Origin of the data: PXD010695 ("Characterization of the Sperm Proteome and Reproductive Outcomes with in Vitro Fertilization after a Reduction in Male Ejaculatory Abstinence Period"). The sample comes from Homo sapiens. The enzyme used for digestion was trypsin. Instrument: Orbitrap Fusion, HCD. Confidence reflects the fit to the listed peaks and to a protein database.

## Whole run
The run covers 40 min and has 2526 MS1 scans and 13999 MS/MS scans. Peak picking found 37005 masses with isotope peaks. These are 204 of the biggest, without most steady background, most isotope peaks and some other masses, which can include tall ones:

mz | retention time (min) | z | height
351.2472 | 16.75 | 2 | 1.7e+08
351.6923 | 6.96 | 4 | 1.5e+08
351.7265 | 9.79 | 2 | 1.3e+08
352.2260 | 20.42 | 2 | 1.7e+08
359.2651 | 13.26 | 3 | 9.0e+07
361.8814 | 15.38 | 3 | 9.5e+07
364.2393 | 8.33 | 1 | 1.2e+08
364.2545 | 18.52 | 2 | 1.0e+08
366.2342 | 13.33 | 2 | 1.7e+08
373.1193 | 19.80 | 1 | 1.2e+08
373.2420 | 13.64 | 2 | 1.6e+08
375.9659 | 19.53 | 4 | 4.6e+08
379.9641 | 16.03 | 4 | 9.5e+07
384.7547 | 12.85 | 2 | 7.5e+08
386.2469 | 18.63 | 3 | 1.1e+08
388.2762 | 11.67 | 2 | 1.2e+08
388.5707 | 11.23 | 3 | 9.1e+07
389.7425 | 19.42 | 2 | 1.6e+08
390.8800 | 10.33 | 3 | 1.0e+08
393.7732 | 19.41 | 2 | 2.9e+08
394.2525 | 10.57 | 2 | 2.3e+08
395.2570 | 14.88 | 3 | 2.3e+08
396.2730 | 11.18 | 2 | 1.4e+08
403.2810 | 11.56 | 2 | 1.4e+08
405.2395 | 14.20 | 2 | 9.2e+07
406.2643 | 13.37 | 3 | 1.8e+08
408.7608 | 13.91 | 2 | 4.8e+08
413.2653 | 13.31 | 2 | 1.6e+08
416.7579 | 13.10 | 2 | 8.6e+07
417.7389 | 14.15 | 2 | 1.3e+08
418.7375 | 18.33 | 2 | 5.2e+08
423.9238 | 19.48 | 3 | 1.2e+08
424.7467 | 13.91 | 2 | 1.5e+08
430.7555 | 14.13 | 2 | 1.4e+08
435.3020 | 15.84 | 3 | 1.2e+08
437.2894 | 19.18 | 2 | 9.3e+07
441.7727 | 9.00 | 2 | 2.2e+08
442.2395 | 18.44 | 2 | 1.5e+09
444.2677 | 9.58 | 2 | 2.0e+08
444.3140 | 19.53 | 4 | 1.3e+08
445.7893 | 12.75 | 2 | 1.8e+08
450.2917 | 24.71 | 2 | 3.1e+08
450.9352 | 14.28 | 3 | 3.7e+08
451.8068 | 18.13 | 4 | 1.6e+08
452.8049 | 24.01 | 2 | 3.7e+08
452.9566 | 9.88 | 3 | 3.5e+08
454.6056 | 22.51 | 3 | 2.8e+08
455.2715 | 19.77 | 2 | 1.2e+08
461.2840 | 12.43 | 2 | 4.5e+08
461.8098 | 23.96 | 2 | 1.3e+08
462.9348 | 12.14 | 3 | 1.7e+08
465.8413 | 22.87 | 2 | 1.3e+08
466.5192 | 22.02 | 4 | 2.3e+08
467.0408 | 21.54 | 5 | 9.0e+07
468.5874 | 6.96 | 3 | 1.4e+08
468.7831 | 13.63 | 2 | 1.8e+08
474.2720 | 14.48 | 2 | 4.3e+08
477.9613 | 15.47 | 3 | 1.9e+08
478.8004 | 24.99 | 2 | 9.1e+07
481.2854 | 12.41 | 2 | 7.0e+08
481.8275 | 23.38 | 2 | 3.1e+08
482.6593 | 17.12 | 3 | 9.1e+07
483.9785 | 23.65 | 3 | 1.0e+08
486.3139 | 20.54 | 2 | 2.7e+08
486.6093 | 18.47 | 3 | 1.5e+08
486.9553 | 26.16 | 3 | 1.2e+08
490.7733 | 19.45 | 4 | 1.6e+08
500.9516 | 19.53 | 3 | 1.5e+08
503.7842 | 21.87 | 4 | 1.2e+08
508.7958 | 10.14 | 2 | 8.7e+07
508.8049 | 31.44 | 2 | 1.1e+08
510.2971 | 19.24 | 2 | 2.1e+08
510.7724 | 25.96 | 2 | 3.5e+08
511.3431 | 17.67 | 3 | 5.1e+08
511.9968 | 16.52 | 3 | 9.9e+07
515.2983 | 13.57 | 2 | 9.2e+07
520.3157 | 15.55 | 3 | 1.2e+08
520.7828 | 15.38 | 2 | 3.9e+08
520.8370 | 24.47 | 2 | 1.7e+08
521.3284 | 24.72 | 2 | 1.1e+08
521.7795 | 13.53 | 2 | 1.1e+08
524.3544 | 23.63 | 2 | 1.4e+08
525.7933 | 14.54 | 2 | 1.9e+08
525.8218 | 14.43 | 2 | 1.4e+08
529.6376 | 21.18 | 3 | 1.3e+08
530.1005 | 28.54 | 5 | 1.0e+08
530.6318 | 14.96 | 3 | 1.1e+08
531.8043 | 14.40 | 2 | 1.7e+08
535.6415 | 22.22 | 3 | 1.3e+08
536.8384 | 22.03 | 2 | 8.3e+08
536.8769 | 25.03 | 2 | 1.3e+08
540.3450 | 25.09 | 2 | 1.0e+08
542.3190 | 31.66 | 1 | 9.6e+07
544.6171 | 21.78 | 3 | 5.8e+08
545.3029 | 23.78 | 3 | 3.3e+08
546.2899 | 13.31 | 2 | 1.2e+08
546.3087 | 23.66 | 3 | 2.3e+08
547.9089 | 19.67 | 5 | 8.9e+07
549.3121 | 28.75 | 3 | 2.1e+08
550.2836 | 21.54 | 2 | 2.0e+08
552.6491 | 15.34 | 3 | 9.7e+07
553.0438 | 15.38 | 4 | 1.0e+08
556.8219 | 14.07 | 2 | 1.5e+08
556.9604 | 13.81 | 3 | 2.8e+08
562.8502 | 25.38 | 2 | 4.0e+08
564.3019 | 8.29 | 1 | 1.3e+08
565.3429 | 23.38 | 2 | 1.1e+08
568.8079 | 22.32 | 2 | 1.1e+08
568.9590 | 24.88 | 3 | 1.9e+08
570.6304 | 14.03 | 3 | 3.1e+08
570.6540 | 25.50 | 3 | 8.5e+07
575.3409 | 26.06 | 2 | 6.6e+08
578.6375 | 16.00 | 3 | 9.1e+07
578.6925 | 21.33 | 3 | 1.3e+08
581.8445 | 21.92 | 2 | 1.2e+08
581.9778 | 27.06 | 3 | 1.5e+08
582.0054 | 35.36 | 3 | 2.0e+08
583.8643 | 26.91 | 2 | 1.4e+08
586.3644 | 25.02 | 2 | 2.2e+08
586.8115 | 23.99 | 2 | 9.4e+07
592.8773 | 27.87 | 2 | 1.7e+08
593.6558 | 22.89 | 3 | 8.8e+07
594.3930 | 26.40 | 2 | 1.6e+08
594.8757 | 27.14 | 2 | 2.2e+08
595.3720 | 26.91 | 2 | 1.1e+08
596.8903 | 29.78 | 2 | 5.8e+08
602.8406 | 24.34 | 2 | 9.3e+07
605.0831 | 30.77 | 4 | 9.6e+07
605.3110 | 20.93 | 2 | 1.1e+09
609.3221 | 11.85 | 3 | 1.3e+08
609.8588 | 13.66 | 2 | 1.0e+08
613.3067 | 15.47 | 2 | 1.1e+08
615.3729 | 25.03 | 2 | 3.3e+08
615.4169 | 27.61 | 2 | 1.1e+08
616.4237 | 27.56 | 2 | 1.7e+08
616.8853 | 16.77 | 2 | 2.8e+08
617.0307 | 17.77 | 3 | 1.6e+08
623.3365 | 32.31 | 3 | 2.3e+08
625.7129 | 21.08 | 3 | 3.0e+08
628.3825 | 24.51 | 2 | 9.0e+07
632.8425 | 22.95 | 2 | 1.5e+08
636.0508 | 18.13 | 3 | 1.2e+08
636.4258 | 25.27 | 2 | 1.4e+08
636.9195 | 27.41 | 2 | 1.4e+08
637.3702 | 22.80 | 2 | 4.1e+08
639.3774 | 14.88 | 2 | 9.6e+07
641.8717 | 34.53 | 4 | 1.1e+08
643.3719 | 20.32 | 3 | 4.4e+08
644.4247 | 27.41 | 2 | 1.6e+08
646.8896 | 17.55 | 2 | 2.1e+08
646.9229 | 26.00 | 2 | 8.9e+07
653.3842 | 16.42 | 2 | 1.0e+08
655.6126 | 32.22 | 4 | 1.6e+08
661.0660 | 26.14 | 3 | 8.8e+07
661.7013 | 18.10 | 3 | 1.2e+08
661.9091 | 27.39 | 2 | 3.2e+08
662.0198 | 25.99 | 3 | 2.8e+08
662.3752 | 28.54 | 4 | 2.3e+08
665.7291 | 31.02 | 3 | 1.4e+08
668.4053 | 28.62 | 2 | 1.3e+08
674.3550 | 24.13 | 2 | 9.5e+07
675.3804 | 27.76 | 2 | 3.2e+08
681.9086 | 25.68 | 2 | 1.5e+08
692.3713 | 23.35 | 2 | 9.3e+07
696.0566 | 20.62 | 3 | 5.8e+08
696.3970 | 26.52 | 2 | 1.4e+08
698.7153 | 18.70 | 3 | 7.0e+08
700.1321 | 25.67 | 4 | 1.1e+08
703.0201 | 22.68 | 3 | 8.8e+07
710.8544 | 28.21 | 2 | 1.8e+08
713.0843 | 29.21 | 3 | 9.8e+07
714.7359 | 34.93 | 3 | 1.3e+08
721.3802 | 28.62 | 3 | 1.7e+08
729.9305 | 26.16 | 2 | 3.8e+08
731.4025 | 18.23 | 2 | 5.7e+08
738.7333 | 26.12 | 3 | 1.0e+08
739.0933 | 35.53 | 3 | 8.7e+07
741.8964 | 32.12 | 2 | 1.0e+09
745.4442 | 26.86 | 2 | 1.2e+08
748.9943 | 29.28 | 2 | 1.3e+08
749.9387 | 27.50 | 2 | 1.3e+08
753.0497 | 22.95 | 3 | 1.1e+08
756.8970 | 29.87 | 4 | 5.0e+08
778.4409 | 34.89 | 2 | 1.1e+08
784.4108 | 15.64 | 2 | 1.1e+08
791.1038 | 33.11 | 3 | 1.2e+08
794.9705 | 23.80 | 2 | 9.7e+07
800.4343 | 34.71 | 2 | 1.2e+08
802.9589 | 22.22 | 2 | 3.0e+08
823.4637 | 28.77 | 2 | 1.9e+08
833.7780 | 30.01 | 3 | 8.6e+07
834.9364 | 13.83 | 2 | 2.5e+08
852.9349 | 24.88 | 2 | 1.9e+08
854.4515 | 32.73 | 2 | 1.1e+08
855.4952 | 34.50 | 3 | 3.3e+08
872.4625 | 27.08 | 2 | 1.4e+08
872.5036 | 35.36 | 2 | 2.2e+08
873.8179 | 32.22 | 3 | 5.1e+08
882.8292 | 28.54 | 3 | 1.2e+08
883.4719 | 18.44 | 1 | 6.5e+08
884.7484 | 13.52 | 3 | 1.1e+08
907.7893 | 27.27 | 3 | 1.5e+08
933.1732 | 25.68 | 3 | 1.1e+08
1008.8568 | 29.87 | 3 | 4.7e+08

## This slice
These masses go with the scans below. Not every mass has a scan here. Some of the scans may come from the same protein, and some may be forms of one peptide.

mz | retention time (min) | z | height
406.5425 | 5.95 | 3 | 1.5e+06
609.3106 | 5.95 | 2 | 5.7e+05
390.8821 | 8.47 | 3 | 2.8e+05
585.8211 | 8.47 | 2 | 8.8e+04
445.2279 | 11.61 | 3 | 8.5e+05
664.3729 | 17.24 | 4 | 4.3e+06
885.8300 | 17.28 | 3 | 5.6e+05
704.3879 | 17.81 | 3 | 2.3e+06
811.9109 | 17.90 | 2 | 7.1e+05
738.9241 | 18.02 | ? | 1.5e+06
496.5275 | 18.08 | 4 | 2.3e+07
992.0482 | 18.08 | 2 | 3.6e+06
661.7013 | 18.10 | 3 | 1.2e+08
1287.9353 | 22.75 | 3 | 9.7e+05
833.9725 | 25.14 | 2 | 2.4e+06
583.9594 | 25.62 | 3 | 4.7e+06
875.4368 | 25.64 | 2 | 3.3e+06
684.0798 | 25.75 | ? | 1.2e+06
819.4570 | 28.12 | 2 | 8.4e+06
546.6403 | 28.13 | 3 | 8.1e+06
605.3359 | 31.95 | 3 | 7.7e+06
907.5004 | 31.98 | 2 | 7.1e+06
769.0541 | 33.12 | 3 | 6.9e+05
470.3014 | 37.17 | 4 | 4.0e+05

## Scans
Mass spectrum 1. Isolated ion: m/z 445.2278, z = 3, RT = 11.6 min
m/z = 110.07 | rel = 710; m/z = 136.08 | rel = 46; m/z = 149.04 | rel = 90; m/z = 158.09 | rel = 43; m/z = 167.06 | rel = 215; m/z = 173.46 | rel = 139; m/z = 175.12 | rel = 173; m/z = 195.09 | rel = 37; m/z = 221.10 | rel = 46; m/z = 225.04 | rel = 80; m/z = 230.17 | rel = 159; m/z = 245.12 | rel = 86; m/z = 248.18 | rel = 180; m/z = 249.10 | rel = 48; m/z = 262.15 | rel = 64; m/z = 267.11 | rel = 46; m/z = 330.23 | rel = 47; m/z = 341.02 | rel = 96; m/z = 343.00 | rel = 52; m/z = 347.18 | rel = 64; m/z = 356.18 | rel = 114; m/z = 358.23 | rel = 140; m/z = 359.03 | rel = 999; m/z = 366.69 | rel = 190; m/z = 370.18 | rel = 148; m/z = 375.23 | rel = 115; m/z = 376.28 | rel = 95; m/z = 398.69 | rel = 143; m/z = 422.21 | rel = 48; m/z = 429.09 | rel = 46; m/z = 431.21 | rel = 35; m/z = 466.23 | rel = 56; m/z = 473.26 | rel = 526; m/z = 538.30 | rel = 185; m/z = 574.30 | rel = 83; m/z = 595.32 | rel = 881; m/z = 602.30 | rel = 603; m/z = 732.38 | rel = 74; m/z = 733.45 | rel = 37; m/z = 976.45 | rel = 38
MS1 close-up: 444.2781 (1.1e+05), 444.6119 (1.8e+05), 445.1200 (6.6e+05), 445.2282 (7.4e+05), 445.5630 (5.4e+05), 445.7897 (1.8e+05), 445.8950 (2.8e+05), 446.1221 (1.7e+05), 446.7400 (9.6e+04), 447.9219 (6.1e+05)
Best match: [+229.1629]-QDEHGYISR
Chance of being right: 0.99
Peak identities: 110.07 = imm(H), 136.08 = imm(Y), 158.09 = y1-17, 175.12 = y1, 195.09 = int. HG, 230.17 = whole tag, 245.12 = y2-17, 249.10 = int. EH-18, 262.15 = y2, 267.11 = int. EH, 330.23 = a1, 358.23 = b1, 366.69 = y6^2, 370.18 = b4^2, 375.23 = y3, 398.69 = b5^2, 422.21 = y7-18^2, 431.21 = y7^2, 473.26 = b2, 538.30 = y4, 574.30 = a3, 595.32 = y5, 602.30 = b3, 732.38 = y6, 976.45 = y8

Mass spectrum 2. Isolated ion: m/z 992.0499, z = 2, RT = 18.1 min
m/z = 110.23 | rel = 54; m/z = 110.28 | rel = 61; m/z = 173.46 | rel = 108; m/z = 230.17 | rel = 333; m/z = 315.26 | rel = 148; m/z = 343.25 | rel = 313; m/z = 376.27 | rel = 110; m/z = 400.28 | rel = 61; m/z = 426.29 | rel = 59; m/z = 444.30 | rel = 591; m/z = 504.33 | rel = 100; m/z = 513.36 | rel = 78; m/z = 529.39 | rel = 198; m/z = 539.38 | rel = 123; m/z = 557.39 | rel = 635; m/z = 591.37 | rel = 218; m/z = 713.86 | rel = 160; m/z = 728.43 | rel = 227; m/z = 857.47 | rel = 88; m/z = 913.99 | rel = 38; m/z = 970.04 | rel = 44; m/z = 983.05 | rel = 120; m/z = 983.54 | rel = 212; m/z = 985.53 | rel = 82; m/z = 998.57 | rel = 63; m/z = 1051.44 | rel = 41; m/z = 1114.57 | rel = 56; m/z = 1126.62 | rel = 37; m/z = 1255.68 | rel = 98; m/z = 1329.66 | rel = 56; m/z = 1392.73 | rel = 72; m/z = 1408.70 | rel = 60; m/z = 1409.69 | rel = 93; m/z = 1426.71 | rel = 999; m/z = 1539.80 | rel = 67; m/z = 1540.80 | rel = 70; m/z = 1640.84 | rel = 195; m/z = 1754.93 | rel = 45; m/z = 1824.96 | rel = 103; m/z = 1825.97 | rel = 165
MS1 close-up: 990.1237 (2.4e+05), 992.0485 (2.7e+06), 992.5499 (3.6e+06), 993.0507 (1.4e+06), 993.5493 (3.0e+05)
Best match: [+229.1629]-ITIPSQEQEHSQK[+229.1629]
Chance of being right: 0.99
Peak identities: 230.17 = whole tag, 315.26 = a1, 343.25 = b1, 376.27 = y1, 426.29 = b2-18, 444.30 = b2, 504.33 = y2, 529.39 = a3, 539.38 = b3-18, 557.39 = b3, 591.37 = y3, 713.86 = y10^2, 728.43 = y4, 857.47 = y5, 983.05 = parent-18^2, 983.54 = parent-17^2, 985.53 = y6, 998.57 = b7, 1114.57 = y7, 1126.62 = b8, 1255.68 = b9, 1329.66 = y9, 1392.73 = b10, 1408.70 = y10-18, 1409.69 = y10-17, 1426.71 = y10, 1539.80 = y11, 1540.80 = y11+i, 1640.84 = y12

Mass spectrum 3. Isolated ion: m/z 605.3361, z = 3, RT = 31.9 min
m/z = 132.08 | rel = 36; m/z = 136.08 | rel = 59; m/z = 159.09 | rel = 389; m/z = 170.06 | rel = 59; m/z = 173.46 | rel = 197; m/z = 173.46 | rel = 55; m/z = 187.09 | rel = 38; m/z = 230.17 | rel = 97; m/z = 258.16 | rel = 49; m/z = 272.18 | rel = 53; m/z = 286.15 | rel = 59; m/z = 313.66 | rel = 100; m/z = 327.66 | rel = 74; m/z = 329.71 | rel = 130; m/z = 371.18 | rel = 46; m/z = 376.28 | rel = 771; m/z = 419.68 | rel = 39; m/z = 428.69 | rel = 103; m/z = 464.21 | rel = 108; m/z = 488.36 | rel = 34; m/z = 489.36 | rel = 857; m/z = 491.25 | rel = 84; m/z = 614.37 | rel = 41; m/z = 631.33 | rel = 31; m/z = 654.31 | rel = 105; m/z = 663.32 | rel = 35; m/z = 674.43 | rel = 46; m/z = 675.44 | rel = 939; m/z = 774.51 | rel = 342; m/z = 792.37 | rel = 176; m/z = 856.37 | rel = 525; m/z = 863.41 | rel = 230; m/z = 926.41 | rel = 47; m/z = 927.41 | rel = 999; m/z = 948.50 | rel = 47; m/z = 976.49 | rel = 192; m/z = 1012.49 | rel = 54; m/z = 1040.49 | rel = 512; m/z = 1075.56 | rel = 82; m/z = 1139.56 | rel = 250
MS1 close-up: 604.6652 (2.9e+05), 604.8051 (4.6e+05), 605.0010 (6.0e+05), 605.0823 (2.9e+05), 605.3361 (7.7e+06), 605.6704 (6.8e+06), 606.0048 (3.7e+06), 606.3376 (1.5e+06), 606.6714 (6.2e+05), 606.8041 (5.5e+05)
Best match: [+229.1629]-M[+15.9949]NYSDAIVWLK[+229.1629]
Chance of being right: 0.99
Peak identities: 136.08 = imm(Y), 159.09 = imm(W), 230.17 = whole tag, 258.16 = int. VW-28, 286.15 = int. VW, 329.71 = y3-17^2, 376.28 = y1, 489.36 = y2, 491.25 = b2, 654.31 = b3, 675.44 = y3, 774.51 = y4, 792.37 = b5-64, 856.37 = b5, 863.41 = b6-64, 927.41 = b6, 976.49 = b7-64, 1012.49 = a7, 1040.49 = b7, 1075.56 = b8-64, 1139.56 = b8

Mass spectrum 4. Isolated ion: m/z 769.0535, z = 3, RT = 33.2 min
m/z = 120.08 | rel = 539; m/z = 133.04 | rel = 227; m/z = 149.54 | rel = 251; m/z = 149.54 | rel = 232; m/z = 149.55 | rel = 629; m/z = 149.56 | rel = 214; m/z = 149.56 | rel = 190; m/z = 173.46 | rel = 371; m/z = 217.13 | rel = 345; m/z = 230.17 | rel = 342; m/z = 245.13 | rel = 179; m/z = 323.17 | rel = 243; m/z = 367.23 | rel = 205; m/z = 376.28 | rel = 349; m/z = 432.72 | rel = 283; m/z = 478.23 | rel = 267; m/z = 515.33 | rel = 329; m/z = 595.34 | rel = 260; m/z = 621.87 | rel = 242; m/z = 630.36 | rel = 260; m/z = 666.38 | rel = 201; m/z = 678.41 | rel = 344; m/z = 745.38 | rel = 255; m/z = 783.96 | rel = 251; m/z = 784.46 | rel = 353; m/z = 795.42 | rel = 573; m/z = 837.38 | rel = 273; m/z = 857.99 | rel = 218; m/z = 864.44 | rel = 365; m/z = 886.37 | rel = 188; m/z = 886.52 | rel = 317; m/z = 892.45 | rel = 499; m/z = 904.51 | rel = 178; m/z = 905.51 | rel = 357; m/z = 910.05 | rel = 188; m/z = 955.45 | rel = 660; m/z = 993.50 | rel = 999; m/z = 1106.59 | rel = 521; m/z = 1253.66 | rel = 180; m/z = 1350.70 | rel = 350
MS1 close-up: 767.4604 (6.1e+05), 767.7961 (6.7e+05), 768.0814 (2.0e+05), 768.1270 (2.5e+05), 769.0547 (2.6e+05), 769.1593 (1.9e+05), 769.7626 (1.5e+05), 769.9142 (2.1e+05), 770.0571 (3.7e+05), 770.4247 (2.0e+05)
Best match: [+229.1629]-HVEAEC[+57.0215]PFLTFDDLLNR
Chance of being right: 0.99
Peak identities: 120.08 = imm(F), 133.04 = imm(C(cam)), 217.13 = int. PF-28, 230.17 = whole tag, 245.13 = int. PF, 367.23 = b1, 478.23 = b6^2, 515.33 = y4, 595.34 = b3, 630.36 = y5, 666.38 = b4, 745.38 = y6, 795.42 = b5, 892.45 = y7, 955.45 = b6, 993.50 = y8, 1106.59 = y9, 1253.66 = y10, 1350.70 = y11

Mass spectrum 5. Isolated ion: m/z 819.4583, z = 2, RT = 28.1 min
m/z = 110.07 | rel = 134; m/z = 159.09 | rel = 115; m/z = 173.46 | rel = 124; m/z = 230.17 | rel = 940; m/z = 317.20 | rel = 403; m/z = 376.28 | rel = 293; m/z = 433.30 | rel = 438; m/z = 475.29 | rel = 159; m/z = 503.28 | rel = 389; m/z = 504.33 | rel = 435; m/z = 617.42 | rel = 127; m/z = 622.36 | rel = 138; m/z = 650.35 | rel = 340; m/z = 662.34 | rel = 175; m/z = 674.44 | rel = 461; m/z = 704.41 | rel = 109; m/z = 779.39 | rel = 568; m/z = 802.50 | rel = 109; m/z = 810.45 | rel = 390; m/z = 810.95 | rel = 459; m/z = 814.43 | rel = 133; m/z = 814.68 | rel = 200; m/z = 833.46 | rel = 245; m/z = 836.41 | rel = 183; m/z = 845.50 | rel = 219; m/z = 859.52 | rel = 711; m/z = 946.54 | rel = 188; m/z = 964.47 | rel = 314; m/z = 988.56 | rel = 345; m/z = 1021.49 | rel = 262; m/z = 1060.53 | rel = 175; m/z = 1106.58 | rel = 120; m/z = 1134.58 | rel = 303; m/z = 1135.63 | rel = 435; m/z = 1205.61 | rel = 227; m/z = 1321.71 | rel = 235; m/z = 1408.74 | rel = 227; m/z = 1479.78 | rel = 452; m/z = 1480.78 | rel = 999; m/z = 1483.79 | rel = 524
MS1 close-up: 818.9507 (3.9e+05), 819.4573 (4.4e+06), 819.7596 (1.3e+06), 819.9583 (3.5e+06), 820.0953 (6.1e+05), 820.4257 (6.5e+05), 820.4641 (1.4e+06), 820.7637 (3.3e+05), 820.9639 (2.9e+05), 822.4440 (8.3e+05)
Best match: [+229.1629]-SWFEGQGLAGK[+229.1629]
Chance of being right: 0.99
Peak identities: 159.09 = imm(W), 230.17 = whole tag, 317.20 = b1, 376.28 = y1, 433.30 = y2, 475.29 = a2, 503.28 = b2, 504.33 = y3, 617.42 = y4, 622.36 = a3, 650.35 = b3, 674.44 = y5, 779.39 = b4, 802.50 = y6, 810.45 = parent-18^2, 810.95 = parent-17^2, 836.41 = b5, 859.52 = y7, 964.47 = b6, 988.56 = y8, 1021.49 = b7, 1106.58 = a8, 1134.58 = b8, 1135.63 = y9, 1205.61 = b9, 1321.71 = y10

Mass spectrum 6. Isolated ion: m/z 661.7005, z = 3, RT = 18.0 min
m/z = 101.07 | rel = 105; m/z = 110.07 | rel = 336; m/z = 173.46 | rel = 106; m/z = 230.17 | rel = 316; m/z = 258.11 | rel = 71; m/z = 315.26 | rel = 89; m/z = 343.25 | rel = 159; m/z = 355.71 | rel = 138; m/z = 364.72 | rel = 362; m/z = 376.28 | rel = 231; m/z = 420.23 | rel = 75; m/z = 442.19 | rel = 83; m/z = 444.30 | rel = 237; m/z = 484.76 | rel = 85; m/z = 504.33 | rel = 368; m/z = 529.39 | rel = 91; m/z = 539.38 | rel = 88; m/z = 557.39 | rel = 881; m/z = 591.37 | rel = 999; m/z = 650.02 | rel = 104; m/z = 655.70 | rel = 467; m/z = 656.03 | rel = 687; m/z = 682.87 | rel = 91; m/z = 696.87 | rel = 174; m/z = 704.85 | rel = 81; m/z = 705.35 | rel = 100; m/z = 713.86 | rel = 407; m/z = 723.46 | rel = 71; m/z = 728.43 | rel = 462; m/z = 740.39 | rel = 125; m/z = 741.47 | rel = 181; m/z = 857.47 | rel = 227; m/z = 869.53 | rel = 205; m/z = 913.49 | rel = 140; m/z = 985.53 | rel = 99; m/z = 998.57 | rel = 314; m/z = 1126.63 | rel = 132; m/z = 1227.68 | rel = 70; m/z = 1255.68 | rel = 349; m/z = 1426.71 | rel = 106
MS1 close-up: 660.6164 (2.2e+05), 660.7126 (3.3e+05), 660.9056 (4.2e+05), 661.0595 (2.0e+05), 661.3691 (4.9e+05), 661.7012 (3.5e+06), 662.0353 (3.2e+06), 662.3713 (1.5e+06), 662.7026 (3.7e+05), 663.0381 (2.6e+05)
The same neutral mass as scan 2, at another charge and at about the same time. The peaks in common include scan 2's y1, y2, y3, y4, y5, y6, y10 and y10^2.
Best match: [+229.1629]-ITIPSQEQEHSQK[+229.1629]
Chance of being right: 0.99
Peak identities: 101.07 = imm(Q), 110.07 = imm(H), 230.17 = whole tag, 258.11 = int. QE, 315.26 = a1, 343.25 = b1, 355.71 = y4-18^2, 364.72 = y4^2, 376.28 = y1, 420.23 = y5-18^2, 442.19 = int. PSQE, 444.30 = b2, 484.76 = y6-17^2, 504.33 = y2, 529.39 = a3, 539.38 = b3-18, 557.39 = b3, 591.37 = y3, 655.70 = parent-18^3, 656.03 = parent-17^3, 696.87 = b10^2, 704.85 = y10-18^2, 705.35 = y10-17^2, 713.86 = y10^2, 723.46 = b5-18, 728.43 = y4, 740.39 = b11^2, 741.47 = b5, 857.47 = y5, 869.53 = b6, 985.53 = y6, 998.57 = b7, 1126.63 = b8, 1227.68 = a9, 1255.68 = b9, 1426.71 = y10

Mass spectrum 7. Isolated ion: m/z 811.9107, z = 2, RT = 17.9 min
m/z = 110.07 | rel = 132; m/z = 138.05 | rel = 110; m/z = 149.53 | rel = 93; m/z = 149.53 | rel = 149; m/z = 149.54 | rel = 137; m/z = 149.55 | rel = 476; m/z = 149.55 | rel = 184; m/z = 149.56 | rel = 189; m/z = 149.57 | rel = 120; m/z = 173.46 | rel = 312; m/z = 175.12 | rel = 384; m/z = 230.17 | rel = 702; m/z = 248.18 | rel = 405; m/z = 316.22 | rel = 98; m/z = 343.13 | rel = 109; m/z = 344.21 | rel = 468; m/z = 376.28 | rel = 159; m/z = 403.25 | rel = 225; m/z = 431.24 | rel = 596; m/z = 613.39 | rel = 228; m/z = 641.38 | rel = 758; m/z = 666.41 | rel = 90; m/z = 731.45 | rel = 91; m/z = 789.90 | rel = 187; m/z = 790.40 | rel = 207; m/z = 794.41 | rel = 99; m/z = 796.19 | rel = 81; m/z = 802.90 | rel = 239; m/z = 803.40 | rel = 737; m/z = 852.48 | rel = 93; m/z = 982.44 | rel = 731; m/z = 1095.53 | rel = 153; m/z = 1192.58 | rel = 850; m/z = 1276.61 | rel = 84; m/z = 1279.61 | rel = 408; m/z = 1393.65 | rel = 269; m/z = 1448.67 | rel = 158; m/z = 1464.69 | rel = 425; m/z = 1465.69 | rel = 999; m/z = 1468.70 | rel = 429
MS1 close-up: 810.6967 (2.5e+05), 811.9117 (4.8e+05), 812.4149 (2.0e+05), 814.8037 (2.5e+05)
Best match: [+229.1629]-NSPLPNC[+57.0215]TYATR
Chance of being right: 0.99
Peak identities: 175.12 = y1, 230.17 = whole tag, 316.22 = a1, 344.21 = b1, 403.25 = a2, 431.24 = b2, 613.39 = a4, 641.38 = b4, 802.90 = parent-18^2, 803.40 = parent-17^2, 852.48 = b6, 982.44 = y8, 1095.53 = y9, 1192.58 = y10, 1276.61 = b9, 1279.61 = y11

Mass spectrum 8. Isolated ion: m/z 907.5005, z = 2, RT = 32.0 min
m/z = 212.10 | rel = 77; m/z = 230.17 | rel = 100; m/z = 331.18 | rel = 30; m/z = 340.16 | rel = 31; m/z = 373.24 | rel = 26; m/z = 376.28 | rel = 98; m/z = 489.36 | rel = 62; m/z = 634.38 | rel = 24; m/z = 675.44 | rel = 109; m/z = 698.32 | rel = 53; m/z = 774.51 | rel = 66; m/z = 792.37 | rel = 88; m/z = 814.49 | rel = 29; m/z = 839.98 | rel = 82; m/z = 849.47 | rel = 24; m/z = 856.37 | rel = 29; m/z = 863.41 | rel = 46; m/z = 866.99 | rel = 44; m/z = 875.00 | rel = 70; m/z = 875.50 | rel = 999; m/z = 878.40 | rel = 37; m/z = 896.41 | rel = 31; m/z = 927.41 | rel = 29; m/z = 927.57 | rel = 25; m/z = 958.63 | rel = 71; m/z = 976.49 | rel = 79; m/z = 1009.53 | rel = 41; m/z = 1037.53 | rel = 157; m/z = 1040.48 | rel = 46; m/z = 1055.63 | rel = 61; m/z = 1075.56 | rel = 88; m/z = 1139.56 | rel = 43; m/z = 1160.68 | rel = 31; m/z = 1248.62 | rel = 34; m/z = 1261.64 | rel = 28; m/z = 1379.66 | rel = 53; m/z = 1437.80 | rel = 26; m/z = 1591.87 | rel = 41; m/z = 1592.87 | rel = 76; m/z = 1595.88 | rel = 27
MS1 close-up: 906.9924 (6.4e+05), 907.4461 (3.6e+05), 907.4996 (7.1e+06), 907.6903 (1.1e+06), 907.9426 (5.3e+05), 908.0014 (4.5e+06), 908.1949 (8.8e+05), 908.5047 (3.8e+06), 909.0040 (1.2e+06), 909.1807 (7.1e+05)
The same neutral mass as scan 3, in a different charge state and at about the same time. Recurring here: scan 3's b5, b6, b8, y1, y2, y3 and y4.
Best match: [+229.1629]-M[+15.9949]NYSDAIVWLK[+229.1629]
Chance of being right: 0.99
Peak identities: 230.17 = whole tag, 376.28 = y1, 489.36 = y2, 675.44 = y3, 774.51 = y4, 792.37 = b5-64, 856.37 = b5, 863.41 = b6-64, 875.50 = parent-64^2, 927.41 = b6, 958.63 = y6, 976.49 = b7-64, 1075.56 = b8-64, 1139.56 = b8, 1160.68 = y8, 1261.64 = b9-64, 1437.80 = y10

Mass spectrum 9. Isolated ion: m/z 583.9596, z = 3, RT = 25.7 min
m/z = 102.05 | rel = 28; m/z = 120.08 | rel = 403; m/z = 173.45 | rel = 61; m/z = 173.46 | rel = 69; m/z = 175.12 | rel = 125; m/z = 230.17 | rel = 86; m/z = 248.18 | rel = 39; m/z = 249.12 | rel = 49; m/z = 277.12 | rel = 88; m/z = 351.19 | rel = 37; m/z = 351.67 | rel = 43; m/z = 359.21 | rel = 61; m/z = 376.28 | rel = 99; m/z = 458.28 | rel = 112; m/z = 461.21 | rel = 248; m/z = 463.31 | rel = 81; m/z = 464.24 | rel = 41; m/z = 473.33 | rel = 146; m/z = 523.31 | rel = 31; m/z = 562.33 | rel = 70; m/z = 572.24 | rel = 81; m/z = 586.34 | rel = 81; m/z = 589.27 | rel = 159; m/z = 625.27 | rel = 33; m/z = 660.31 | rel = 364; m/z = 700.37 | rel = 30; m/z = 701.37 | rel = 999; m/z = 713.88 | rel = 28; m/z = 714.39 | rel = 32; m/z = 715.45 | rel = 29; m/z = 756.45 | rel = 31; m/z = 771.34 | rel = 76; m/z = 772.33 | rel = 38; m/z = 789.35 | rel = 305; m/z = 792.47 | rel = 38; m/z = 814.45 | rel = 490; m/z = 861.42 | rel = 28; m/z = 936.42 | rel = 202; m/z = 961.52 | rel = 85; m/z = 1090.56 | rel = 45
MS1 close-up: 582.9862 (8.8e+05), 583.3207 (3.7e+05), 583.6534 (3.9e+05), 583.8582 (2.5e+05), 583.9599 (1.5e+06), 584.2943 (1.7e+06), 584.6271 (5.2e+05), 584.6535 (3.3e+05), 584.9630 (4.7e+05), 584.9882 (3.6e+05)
Best match: [+229.1629]-EVQDLFEAQGNDR
Chance of being right: 0.99
Peak identities: 102.05 = imm(E), 120.08 = imm(F), 175.12 = y1, 230.17 = whole tag, 249.12 = int. FE-28, 277.12 = int. FE, 359.21 = b1, 458.28 = b2, 461.21 = y4, 572.24 = y5-17, 586.34 = b3, 589.27 = y5, 660.31 = y6, 701.37 = b4, 771.34 = y7-18, 772.33 = y7-17, 789.35 = y7, 814.45 = b5, 936.42 = y8, 961.52 = b6, 1090.56 = b7

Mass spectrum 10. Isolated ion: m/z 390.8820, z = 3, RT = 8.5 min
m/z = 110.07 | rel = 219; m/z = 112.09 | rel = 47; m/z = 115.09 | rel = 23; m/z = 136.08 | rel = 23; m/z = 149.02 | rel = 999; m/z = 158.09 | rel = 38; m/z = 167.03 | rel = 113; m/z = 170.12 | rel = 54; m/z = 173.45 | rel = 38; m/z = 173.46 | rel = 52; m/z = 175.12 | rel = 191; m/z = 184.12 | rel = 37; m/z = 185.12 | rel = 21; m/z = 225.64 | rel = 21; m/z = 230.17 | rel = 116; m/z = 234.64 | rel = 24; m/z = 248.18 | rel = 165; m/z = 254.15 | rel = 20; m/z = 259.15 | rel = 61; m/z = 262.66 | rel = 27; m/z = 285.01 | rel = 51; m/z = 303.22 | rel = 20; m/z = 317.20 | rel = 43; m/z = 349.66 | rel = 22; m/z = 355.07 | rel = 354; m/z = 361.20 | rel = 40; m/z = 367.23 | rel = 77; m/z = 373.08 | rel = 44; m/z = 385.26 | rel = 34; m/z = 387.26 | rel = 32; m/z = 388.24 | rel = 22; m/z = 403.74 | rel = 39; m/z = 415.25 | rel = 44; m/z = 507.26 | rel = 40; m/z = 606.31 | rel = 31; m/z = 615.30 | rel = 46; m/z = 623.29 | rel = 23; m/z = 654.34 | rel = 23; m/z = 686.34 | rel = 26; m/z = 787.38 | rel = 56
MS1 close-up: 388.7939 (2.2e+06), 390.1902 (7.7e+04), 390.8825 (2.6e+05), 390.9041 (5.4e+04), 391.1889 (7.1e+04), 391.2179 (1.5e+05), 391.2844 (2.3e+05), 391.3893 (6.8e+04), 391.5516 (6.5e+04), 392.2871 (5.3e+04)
Best match: [+229.1629]-HTADRWR
Chance of being right: 0.99
Peak identities: 110.07 = imm(H), 112.09 = imm(R-17), 158.09 = y1-17, 175.12 = y1, 184.12 = b1^2, 225.64 = b2-18^2, 230.17 = whole tag, 234.64 = b2^2, 259.15 = y3^2, 361.20 = y2, 367.23 = b1, 615.30 = y4-17, 654.34 = b4, 686.34 = y5-17, 787.38 = y6-17

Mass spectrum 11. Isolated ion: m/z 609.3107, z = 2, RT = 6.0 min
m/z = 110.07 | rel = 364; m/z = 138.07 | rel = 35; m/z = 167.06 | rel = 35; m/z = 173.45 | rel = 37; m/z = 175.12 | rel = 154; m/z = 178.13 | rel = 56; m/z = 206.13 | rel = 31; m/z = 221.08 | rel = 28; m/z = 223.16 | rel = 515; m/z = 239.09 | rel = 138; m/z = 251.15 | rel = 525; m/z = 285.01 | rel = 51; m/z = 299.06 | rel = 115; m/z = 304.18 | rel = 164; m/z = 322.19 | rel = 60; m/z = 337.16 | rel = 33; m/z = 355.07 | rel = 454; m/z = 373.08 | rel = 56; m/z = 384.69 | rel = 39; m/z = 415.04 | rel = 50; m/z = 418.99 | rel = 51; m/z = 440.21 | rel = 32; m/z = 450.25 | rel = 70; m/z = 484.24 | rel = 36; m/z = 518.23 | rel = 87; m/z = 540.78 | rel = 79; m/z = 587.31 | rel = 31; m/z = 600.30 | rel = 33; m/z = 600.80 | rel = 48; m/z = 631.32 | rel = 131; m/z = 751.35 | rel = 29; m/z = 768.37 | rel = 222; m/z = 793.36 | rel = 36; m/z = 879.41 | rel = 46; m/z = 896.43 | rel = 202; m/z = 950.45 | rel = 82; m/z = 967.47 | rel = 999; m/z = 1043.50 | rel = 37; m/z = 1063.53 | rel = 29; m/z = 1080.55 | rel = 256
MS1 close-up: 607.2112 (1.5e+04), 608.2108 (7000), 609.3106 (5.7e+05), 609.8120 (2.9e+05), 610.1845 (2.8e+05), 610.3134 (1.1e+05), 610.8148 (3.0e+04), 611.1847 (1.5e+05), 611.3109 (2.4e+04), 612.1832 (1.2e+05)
Best match: HLAQHLNNDR
Chance of being right: 0.99
Peak identities: 110.07 = imm(H), 175.12 = y1, 223.16 = a2, 251.15 = b2, 304.18 = b3-18, 322.19 = b3, 337.16 = int. AQH, 384.69 = y6^2, 440.21 = y7-17^2, 450.25 = b4, 484.24 = y8^2, 518.23 = y4, 540.78 = y9^2, 587.31 = b5, 600.30 = parent-18^2, 600.80 = parent-17^2, 631.32 = y5, 751.35 = y6-17, 768.37 = y6, 879.41 = y7-17, 896.43 = y7, 950.45 = y8-17, 967.47 = y8, 1043.50 = b9, 1063.53 = y9-17, 1080.55 = y9

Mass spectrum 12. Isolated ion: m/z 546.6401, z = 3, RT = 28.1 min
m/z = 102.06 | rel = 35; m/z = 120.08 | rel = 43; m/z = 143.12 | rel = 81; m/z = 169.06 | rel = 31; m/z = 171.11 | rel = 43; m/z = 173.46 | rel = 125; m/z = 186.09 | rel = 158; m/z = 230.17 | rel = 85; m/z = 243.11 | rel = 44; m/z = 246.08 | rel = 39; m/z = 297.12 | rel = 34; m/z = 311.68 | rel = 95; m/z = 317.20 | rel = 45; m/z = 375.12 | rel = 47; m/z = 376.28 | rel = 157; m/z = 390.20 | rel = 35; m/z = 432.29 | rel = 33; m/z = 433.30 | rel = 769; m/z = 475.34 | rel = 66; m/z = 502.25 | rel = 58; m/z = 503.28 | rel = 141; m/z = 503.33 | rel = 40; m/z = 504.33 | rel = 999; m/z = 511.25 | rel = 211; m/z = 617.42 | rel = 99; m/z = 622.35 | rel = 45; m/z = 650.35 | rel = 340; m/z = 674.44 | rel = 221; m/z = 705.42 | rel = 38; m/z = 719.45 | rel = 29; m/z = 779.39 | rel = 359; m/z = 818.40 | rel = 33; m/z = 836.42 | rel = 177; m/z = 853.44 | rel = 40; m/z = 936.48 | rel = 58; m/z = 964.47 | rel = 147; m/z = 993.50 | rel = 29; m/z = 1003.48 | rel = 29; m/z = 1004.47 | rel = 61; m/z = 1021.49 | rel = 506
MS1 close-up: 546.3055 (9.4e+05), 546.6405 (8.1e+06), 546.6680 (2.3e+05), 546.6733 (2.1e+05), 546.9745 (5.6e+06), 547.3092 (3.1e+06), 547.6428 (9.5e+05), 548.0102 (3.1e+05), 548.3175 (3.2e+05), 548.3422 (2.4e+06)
Same neutral mass as scan 5, in a different charge state and at about the same time. Recurring here: that scan's b5, b6, b7, y1, y2, y3, y4 and y5.
Best match: [+229.1629]-SWFEGQGLAGK[+229.1629]
Chance of being right: 0.99
Peak identities: 102.06 = imm(E), 120.08 = imm(F), 143.12 = int. GL-28, 171.11 = int. GL, 186.09 = int. GQ, 230.17 = whole tag, 243.11 = int. GQG, 317.20 = b1, 376.28 = y1, 433.30 = y2, 503.28 = b2, 504.33 = y3, 617.42 = y4, 622.35 = a3, 650.35 = b3, 674.44 = y5, 779.39 = b4, 818.40 = b5-18, 836.42 = b5, 936.48 = a6, 964.47 = b6, 993.50 = a7, 1003.48 = b7-18, 1004.47 = b7-17, 1021.49 = b7

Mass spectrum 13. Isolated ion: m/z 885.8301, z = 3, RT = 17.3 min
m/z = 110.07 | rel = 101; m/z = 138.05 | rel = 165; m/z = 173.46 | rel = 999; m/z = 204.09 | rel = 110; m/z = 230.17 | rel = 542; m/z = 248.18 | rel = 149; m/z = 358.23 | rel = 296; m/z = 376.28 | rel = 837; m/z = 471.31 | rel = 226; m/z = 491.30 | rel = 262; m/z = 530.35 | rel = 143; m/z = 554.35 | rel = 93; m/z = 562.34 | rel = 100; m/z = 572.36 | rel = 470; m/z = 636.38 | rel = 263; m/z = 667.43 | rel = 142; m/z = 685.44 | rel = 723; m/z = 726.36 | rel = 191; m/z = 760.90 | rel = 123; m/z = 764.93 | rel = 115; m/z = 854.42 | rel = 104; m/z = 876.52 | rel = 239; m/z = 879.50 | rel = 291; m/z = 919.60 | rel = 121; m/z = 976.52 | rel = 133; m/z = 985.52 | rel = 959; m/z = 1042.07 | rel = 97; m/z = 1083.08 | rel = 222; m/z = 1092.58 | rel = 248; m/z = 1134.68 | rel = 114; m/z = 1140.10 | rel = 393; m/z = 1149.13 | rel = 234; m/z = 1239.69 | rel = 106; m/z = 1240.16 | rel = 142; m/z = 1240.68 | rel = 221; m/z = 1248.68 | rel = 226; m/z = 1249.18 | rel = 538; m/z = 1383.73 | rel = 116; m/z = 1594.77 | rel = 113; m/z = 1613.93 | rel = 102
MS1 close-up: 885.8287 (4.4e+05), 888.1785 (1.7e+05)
Best match: [+229.1629]-QITIPSQEQEHSQK[+229.1629]AN[+0.9840]K[+229.1629] isolated at M+1
Chance of being right: 0.85
Competing matches: none of these 0.15
Peak identities: 110.07 = imm(H), 230.17 = whole tag, 358.23 = b1, 376.28 = y1, 471.31 = b2, 491.30 = y2, 554.35 = b3-18, 562.34 = y3, 572.36 = b3, 636.38 = y7^2, 667.43 = b4-18, 685.44 = b4, 760.90 = b11^2, 764.93 = y9^2, 879.50 = parent-18^3, 919.60 = y4, 976.52 = y13-18^2, 985.52 = y13^2, 1042.07 = y14^2, 1092.58 = y15^2, 1134.68 = y6, 1140.10 = b16^2, 1149.13 = y16^2, 1383.73 = b10

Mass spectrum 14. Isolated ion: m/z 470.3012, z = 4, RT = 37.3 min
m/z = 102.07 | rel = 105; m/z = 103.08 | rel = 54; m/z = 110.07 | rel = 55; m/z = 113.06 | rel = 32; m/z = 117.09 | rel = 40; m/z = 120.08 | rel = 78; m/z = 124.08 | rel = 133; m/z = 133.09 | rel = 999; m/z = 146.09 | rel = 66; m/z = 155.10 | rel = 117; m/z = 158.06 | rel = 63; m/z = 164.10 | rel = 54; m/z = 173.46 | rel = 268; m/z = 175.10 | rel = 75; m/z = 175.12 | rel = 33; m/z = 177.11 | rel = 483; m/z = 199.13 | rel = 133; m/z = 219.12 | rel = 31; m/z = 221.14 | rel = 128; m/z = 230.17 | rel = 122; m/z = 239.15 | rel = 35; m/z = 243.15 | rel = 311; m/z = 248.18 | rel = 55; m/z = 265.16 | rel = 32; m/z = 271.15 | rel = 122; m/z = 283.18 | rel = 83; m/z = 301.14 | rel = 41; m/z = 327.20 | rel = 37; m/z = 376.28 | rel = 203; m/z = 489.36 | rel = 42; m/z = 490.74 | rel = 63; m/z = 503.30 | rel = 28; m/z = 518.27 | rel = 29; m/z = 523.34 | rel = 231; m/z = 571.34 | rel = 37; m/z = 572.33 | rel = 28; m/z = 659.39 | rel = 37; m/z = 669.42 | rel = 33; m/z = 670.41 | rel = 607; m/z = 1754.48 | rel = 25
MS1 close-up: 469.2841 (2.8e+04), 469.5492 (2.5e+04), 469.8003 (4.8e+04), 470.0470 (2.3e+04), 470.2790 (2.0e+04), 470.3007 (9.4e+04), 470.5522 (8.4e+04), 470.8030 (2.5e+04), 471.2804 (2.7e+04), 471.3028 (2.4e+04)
Best match: not identified

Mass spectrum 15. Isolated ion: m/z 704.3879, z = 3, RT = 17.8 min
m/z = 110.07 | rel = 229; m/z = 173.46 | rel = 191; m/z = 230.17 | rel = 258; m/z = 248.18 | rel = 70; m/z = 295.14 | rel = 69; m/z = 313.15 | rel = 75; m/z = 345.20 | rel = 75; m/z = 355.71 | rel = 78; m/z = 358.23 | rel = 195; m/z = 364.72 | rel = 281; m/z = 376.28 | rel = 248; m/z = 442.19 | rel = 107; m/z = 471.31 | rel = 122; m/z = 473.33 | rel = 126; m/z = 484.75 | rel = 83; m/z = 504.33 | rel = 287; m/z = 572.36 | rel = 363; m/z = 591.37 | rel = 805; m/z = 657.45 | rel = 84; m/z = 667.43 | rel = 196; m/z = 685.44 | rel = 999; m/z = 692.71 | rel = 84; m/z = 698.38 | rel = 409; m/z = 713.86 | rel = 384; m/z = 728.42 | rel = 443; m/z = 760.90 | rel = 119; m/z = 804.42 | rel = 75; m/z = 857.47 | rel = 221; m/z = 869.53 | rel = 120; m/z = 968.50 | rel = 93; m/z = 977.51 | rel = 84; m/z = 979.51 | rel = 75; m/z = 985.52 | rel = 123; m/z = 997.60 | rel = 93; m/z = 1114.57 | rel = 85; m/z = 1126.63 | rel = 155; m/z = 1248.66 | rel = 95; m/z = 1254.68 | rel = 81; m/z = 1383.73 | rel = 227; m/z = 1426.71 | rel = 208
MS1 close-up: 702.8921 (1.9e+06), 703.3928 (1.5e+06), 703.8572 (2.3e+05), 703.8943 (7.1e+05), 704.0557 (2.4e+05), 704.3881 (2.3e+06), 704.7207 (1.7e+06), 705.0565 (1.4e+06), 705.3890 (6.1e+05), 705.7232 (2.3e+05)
Relative to scan 2, the neutral mass is about 128.06 Da heavier. Shared peaks include scan 2's y2, y3, y4, y5, y6, y7, y10 and y10^2. Shifted by that mass: scan 2's b1 to 471.31 (b2 here), b2 to 572.36 (b3 here), b3 to 685.44 (b4 here), b7 to 1126.63 (b8 here), b8 to 1254.68 (b9 here).
Best match: [+229.1629]-QITIPSQEQEHSQK[+229.1629]
Chance of being right: 0.99
Peak identities: 110.07 = imm(H), 230.17 = whole tag, 295.14 = int. PSQ-18, 313.15 = int. PSQ, 355.71 = y4-18^2, 358.23 = b1, 364.72 = y4^2, 376.28 = y1, 442.19 = int. PSQE, 471.31 = b2, 484.75 = y6-17^2, 504.33 = y2, 572.36 = b3, 591.37 = y3, 657.45 = a4, 667.43 = b4-18, 685.44 = b4, 698.38 = parent-18^3, 713.86 = y10^2, 728.42 = y4, 760.90 = b11^2, 804.42 = b12^2, 857.47 = y5, 869.53 = b6, 968.50 = y6-17, 985.52 = y6, 997.60 = b7, 1114.57 = y7, 1126.63 = b8, 1254.68 = b9, 1383.73 = b10, 1426.71 = y10

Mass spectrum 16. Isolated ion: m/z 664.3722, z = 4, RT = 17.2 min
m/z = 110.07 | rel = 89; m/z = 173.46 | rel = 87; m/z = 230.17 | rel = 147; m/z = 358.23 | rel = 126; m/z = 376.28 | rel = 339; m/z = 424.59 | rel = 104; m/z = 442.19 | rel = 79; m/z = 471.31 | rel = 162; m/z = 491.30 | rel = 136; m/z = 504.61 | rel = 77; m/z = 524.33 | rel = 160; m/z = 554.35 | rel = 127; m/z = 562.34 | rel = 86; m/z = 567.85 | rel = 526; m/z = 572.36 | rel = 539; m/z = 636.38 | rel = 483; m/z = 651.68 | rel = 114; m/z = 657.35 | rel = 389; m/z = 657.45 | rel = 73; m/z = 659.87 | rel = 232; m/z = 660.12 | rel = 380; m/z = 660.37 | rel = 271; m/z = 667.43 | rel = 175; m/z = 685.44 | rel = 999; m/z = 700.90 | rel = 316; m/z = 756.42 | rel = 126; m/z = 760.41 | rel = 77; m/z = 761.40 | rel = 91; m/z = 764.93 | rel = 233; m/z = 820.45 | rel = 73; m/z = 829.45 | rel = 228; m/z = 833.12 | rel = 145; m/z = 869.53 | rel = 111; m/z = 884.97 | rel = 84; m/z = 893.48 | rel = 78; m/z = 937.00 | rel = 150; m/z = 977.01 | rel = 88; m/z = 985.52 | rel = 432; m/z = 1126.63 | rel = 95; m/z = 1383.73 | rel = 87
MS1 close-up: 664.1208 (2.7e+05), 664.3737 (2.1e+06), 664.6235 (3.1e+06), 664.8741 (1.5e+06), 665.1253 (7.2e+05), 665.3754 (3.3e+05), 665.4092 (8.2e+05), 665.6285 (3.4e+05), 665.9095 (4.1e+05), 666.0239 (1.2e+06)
Compared with scan 15, this peptide measures about 543.32 Da heavier. Recurring here: that scan's b1, b2, b3, b4, b6, b8, b10 and y1. Moved by the same mass, divided by the ion's charge: scan 15's y4^2 to 636.38 (y7^2 here), y10^2 to 985.52 (y13^2 here).
Best match: [+229.1629]-QITIPSQEQEHSQK[+229.1629]AN[+0.9840]K[+229.1629]
Chance of being right: 0.99
Peak identities: 110.07 = imm(H), 230.17 = whole tag, 358.23 = b1, 376.28 = y1, 424.59 = y7^3, 442.19 = int. PSQE, 471.31 = b2, 491.30 = y2, 524.33 = y5^2, 554.35 = b3-18, 562.34 = y3, 567.85 = y6^2, 572.36 = b3, 636.38 = y7^2, 657.35 = y13^3, 657.45 = a4, 659.87 = parent-18^4, 660.12 = parent-17^4, 660.37 = parent-17^4+i, 667.43 = b4-18, 685.44 = b4, 700.90 = y8^2, 756.42 = y9-17^2, 760.41 = b16^3, 764.93 = y9^2, 820.45 = y10-18^2, 829.45 = y10^2, 869.53 = b6, 884.97 = y11-17^2, 893.48 = y11^2, 937.00 = y12^2, 977.01 = y13-17^2, 985.52 = y13^2, 1126.63 = b8, 1383.73 = b10

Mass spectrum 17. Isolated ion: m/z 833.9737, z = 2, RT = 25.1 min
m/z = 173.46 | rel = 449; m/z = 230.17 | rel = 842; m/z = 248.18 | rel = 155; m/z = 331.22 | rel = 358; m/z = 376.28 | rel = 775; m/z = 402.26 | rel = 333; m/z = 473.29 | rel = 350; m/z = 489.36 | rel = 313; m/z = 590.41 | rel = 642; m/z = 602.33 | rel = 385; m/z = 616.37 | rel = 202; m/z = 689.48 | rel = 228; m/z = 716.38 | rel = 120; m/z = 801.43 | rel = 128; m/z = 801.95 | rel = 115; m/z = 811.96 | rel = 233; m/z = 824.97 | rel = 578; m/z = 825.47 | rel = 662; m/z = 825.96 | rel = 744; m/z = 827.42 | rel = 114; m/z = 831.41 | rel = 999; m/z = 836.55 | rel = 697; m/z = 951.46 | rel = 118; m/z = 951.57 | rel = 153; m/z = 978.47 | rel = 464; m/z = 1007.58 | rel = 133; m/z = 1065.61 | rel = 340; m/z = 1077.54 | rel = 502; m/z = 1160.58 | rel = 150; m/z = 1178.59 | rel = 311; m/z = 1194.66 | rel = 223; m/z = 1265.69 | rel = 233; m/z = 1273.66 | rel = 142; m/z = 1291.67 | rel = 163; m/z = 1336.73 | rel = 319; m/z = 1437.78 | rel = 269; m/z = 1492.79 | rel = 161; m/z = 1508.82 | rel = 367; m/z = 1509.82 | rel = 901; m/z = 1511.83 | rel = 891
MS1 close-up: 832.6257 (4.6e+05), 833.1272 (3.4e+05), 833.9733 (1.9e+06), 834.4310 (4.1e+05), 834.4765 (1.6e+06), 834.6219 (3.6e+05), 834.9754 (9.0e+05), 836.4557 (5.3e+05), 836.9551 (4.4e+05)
Best match: [+229.1629]-TAAENDFVTLK[+229.1629]
Chance of being right: 0.99
Peak identities: 230.17 = whole tag, 331.22 = b1, 376.28 = y1, 402.26 = b2, 473.29 = b3, 489.36 = y2, 590.41 = y3, 602.33 = b4, 689.48 = y4, 716.38 = b5, 824.97 = parent-18^2, 825.47 = parent-17^2, 831.41 = b6, 836.55 = y5, 951.57 = y6, 978.47 = b7, 1065.61 = y7, 1077.54 = b8, 1160.58 = b9-18, 1178.59 = b9, 1194.66 = y8, 1265.69 = y9, 1273.66 = b10-18, 1291.67 = b10, 1336.73 = y10

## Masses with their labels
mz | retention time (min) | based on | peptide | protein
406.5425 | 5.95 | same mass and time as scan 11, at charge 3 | HLAQHLNNDR | SEMG1
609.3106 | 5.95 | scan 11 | HLAQHLNNDR | SEMG1
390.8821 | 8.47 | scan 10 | [+229.1629]-HTADRWR | HSPB1
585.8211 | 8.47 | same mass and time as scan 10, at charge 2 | [+229.1629]-HTADRWR | HSPB1
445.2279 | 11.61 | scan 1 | [+229.1629]-QDEHGYISR | HSPB1
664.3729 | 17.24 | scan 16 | [+229.1629]-QITIPSQEQEHSQK[+229.1629]AN[+0.9840]K[+229.1629] | SEMG1
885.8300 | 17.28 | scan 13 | [+229.1629]-QITIPSQEQEHSQK[+229.1629]AN[+0.9840]K[+229.1629] isolated at M+1 | SEMG1
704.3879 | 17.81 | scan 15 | [+229.1629]-QITIPSQEQEHSQK[+229.1629] | SEMG1
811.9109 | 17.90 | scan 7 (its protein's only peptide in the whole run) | [+229.1629]-NSPLPNC[+57.0215]TYATR | TJAP1 (rests on one peptide)
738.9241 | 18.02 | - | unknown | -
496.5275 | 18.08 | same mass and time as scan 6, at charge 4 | [+229.1629]-ITIPSQEQEHSQK[+229.1629] | SEMG1
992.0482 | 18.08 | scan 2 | [+229.1629]-ITIPSQEQEHSQK[+229.1629] | SEMG1
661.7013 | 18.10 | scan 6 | [+229.1629]-ITIPSQEQEHSQK[+229.1629] | SEMG1
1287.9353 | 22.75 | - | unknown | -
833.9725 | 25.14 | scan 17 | [+229.1629]-TAAENDFVTLK[+229.1629] | KRT2 (or a close relative), a contaminant
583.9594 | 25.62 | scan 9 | [+229.1629]-EVQDLFEAQGNDR | UNC45A
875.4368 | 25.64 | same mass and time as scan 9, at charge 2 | [+229.1629]-EVQDLFEAQGNDR | UNC45A
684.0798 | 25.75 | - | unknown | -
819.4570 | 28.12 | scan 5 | [+229.1629]-SWFEGQGLAGK[+229.1629] | UNC45A
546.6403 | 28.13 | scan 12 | [+229.1629]-SWFEGQGLAGK[+229.1629] | UNC45A
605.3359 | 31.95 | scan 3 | [+229.1629]-M[+15.9949]NYSDAIVWLK[+229.1629] | NARS1
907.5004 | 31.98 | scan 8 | [+229.1629]-M[+15.9949]NYSDAIVWLK[+229.1629] | NARS1
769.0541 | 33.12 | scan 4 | [+229.1629]-HVEAEC[+57.0215]PFLTFDDLLNR | NARS1
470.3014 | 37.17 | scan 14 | unknown | -

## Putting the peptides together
- Scans 1 and 10: 2 peptides of Heat shock protein beta-1 (HSPB1, P04792). These scans cover residues 90-96 and 128-136 of its 205 residues.
- Scans 2, 6, 11, 13, 15 and 16: 4 peptides of Semenogelin-1 (SEMG1, P04279). These scans cover residues 329-345 and 448-457 of its 462 residues.
- Scans 3, 4 and 8: 2 peptides of Asparagine--tRNA ligase, cytoplasmic (NARS1, O43776). These scans cover residues 337-353 and 391-401 of its 548 residues.
- Scans 5, 9 and 12: 2 peptides of Protein unc-45 homolog A (UNC45A, Q9H3U1). These scans cover residues 401-411 and 807-819 of its 944 residues.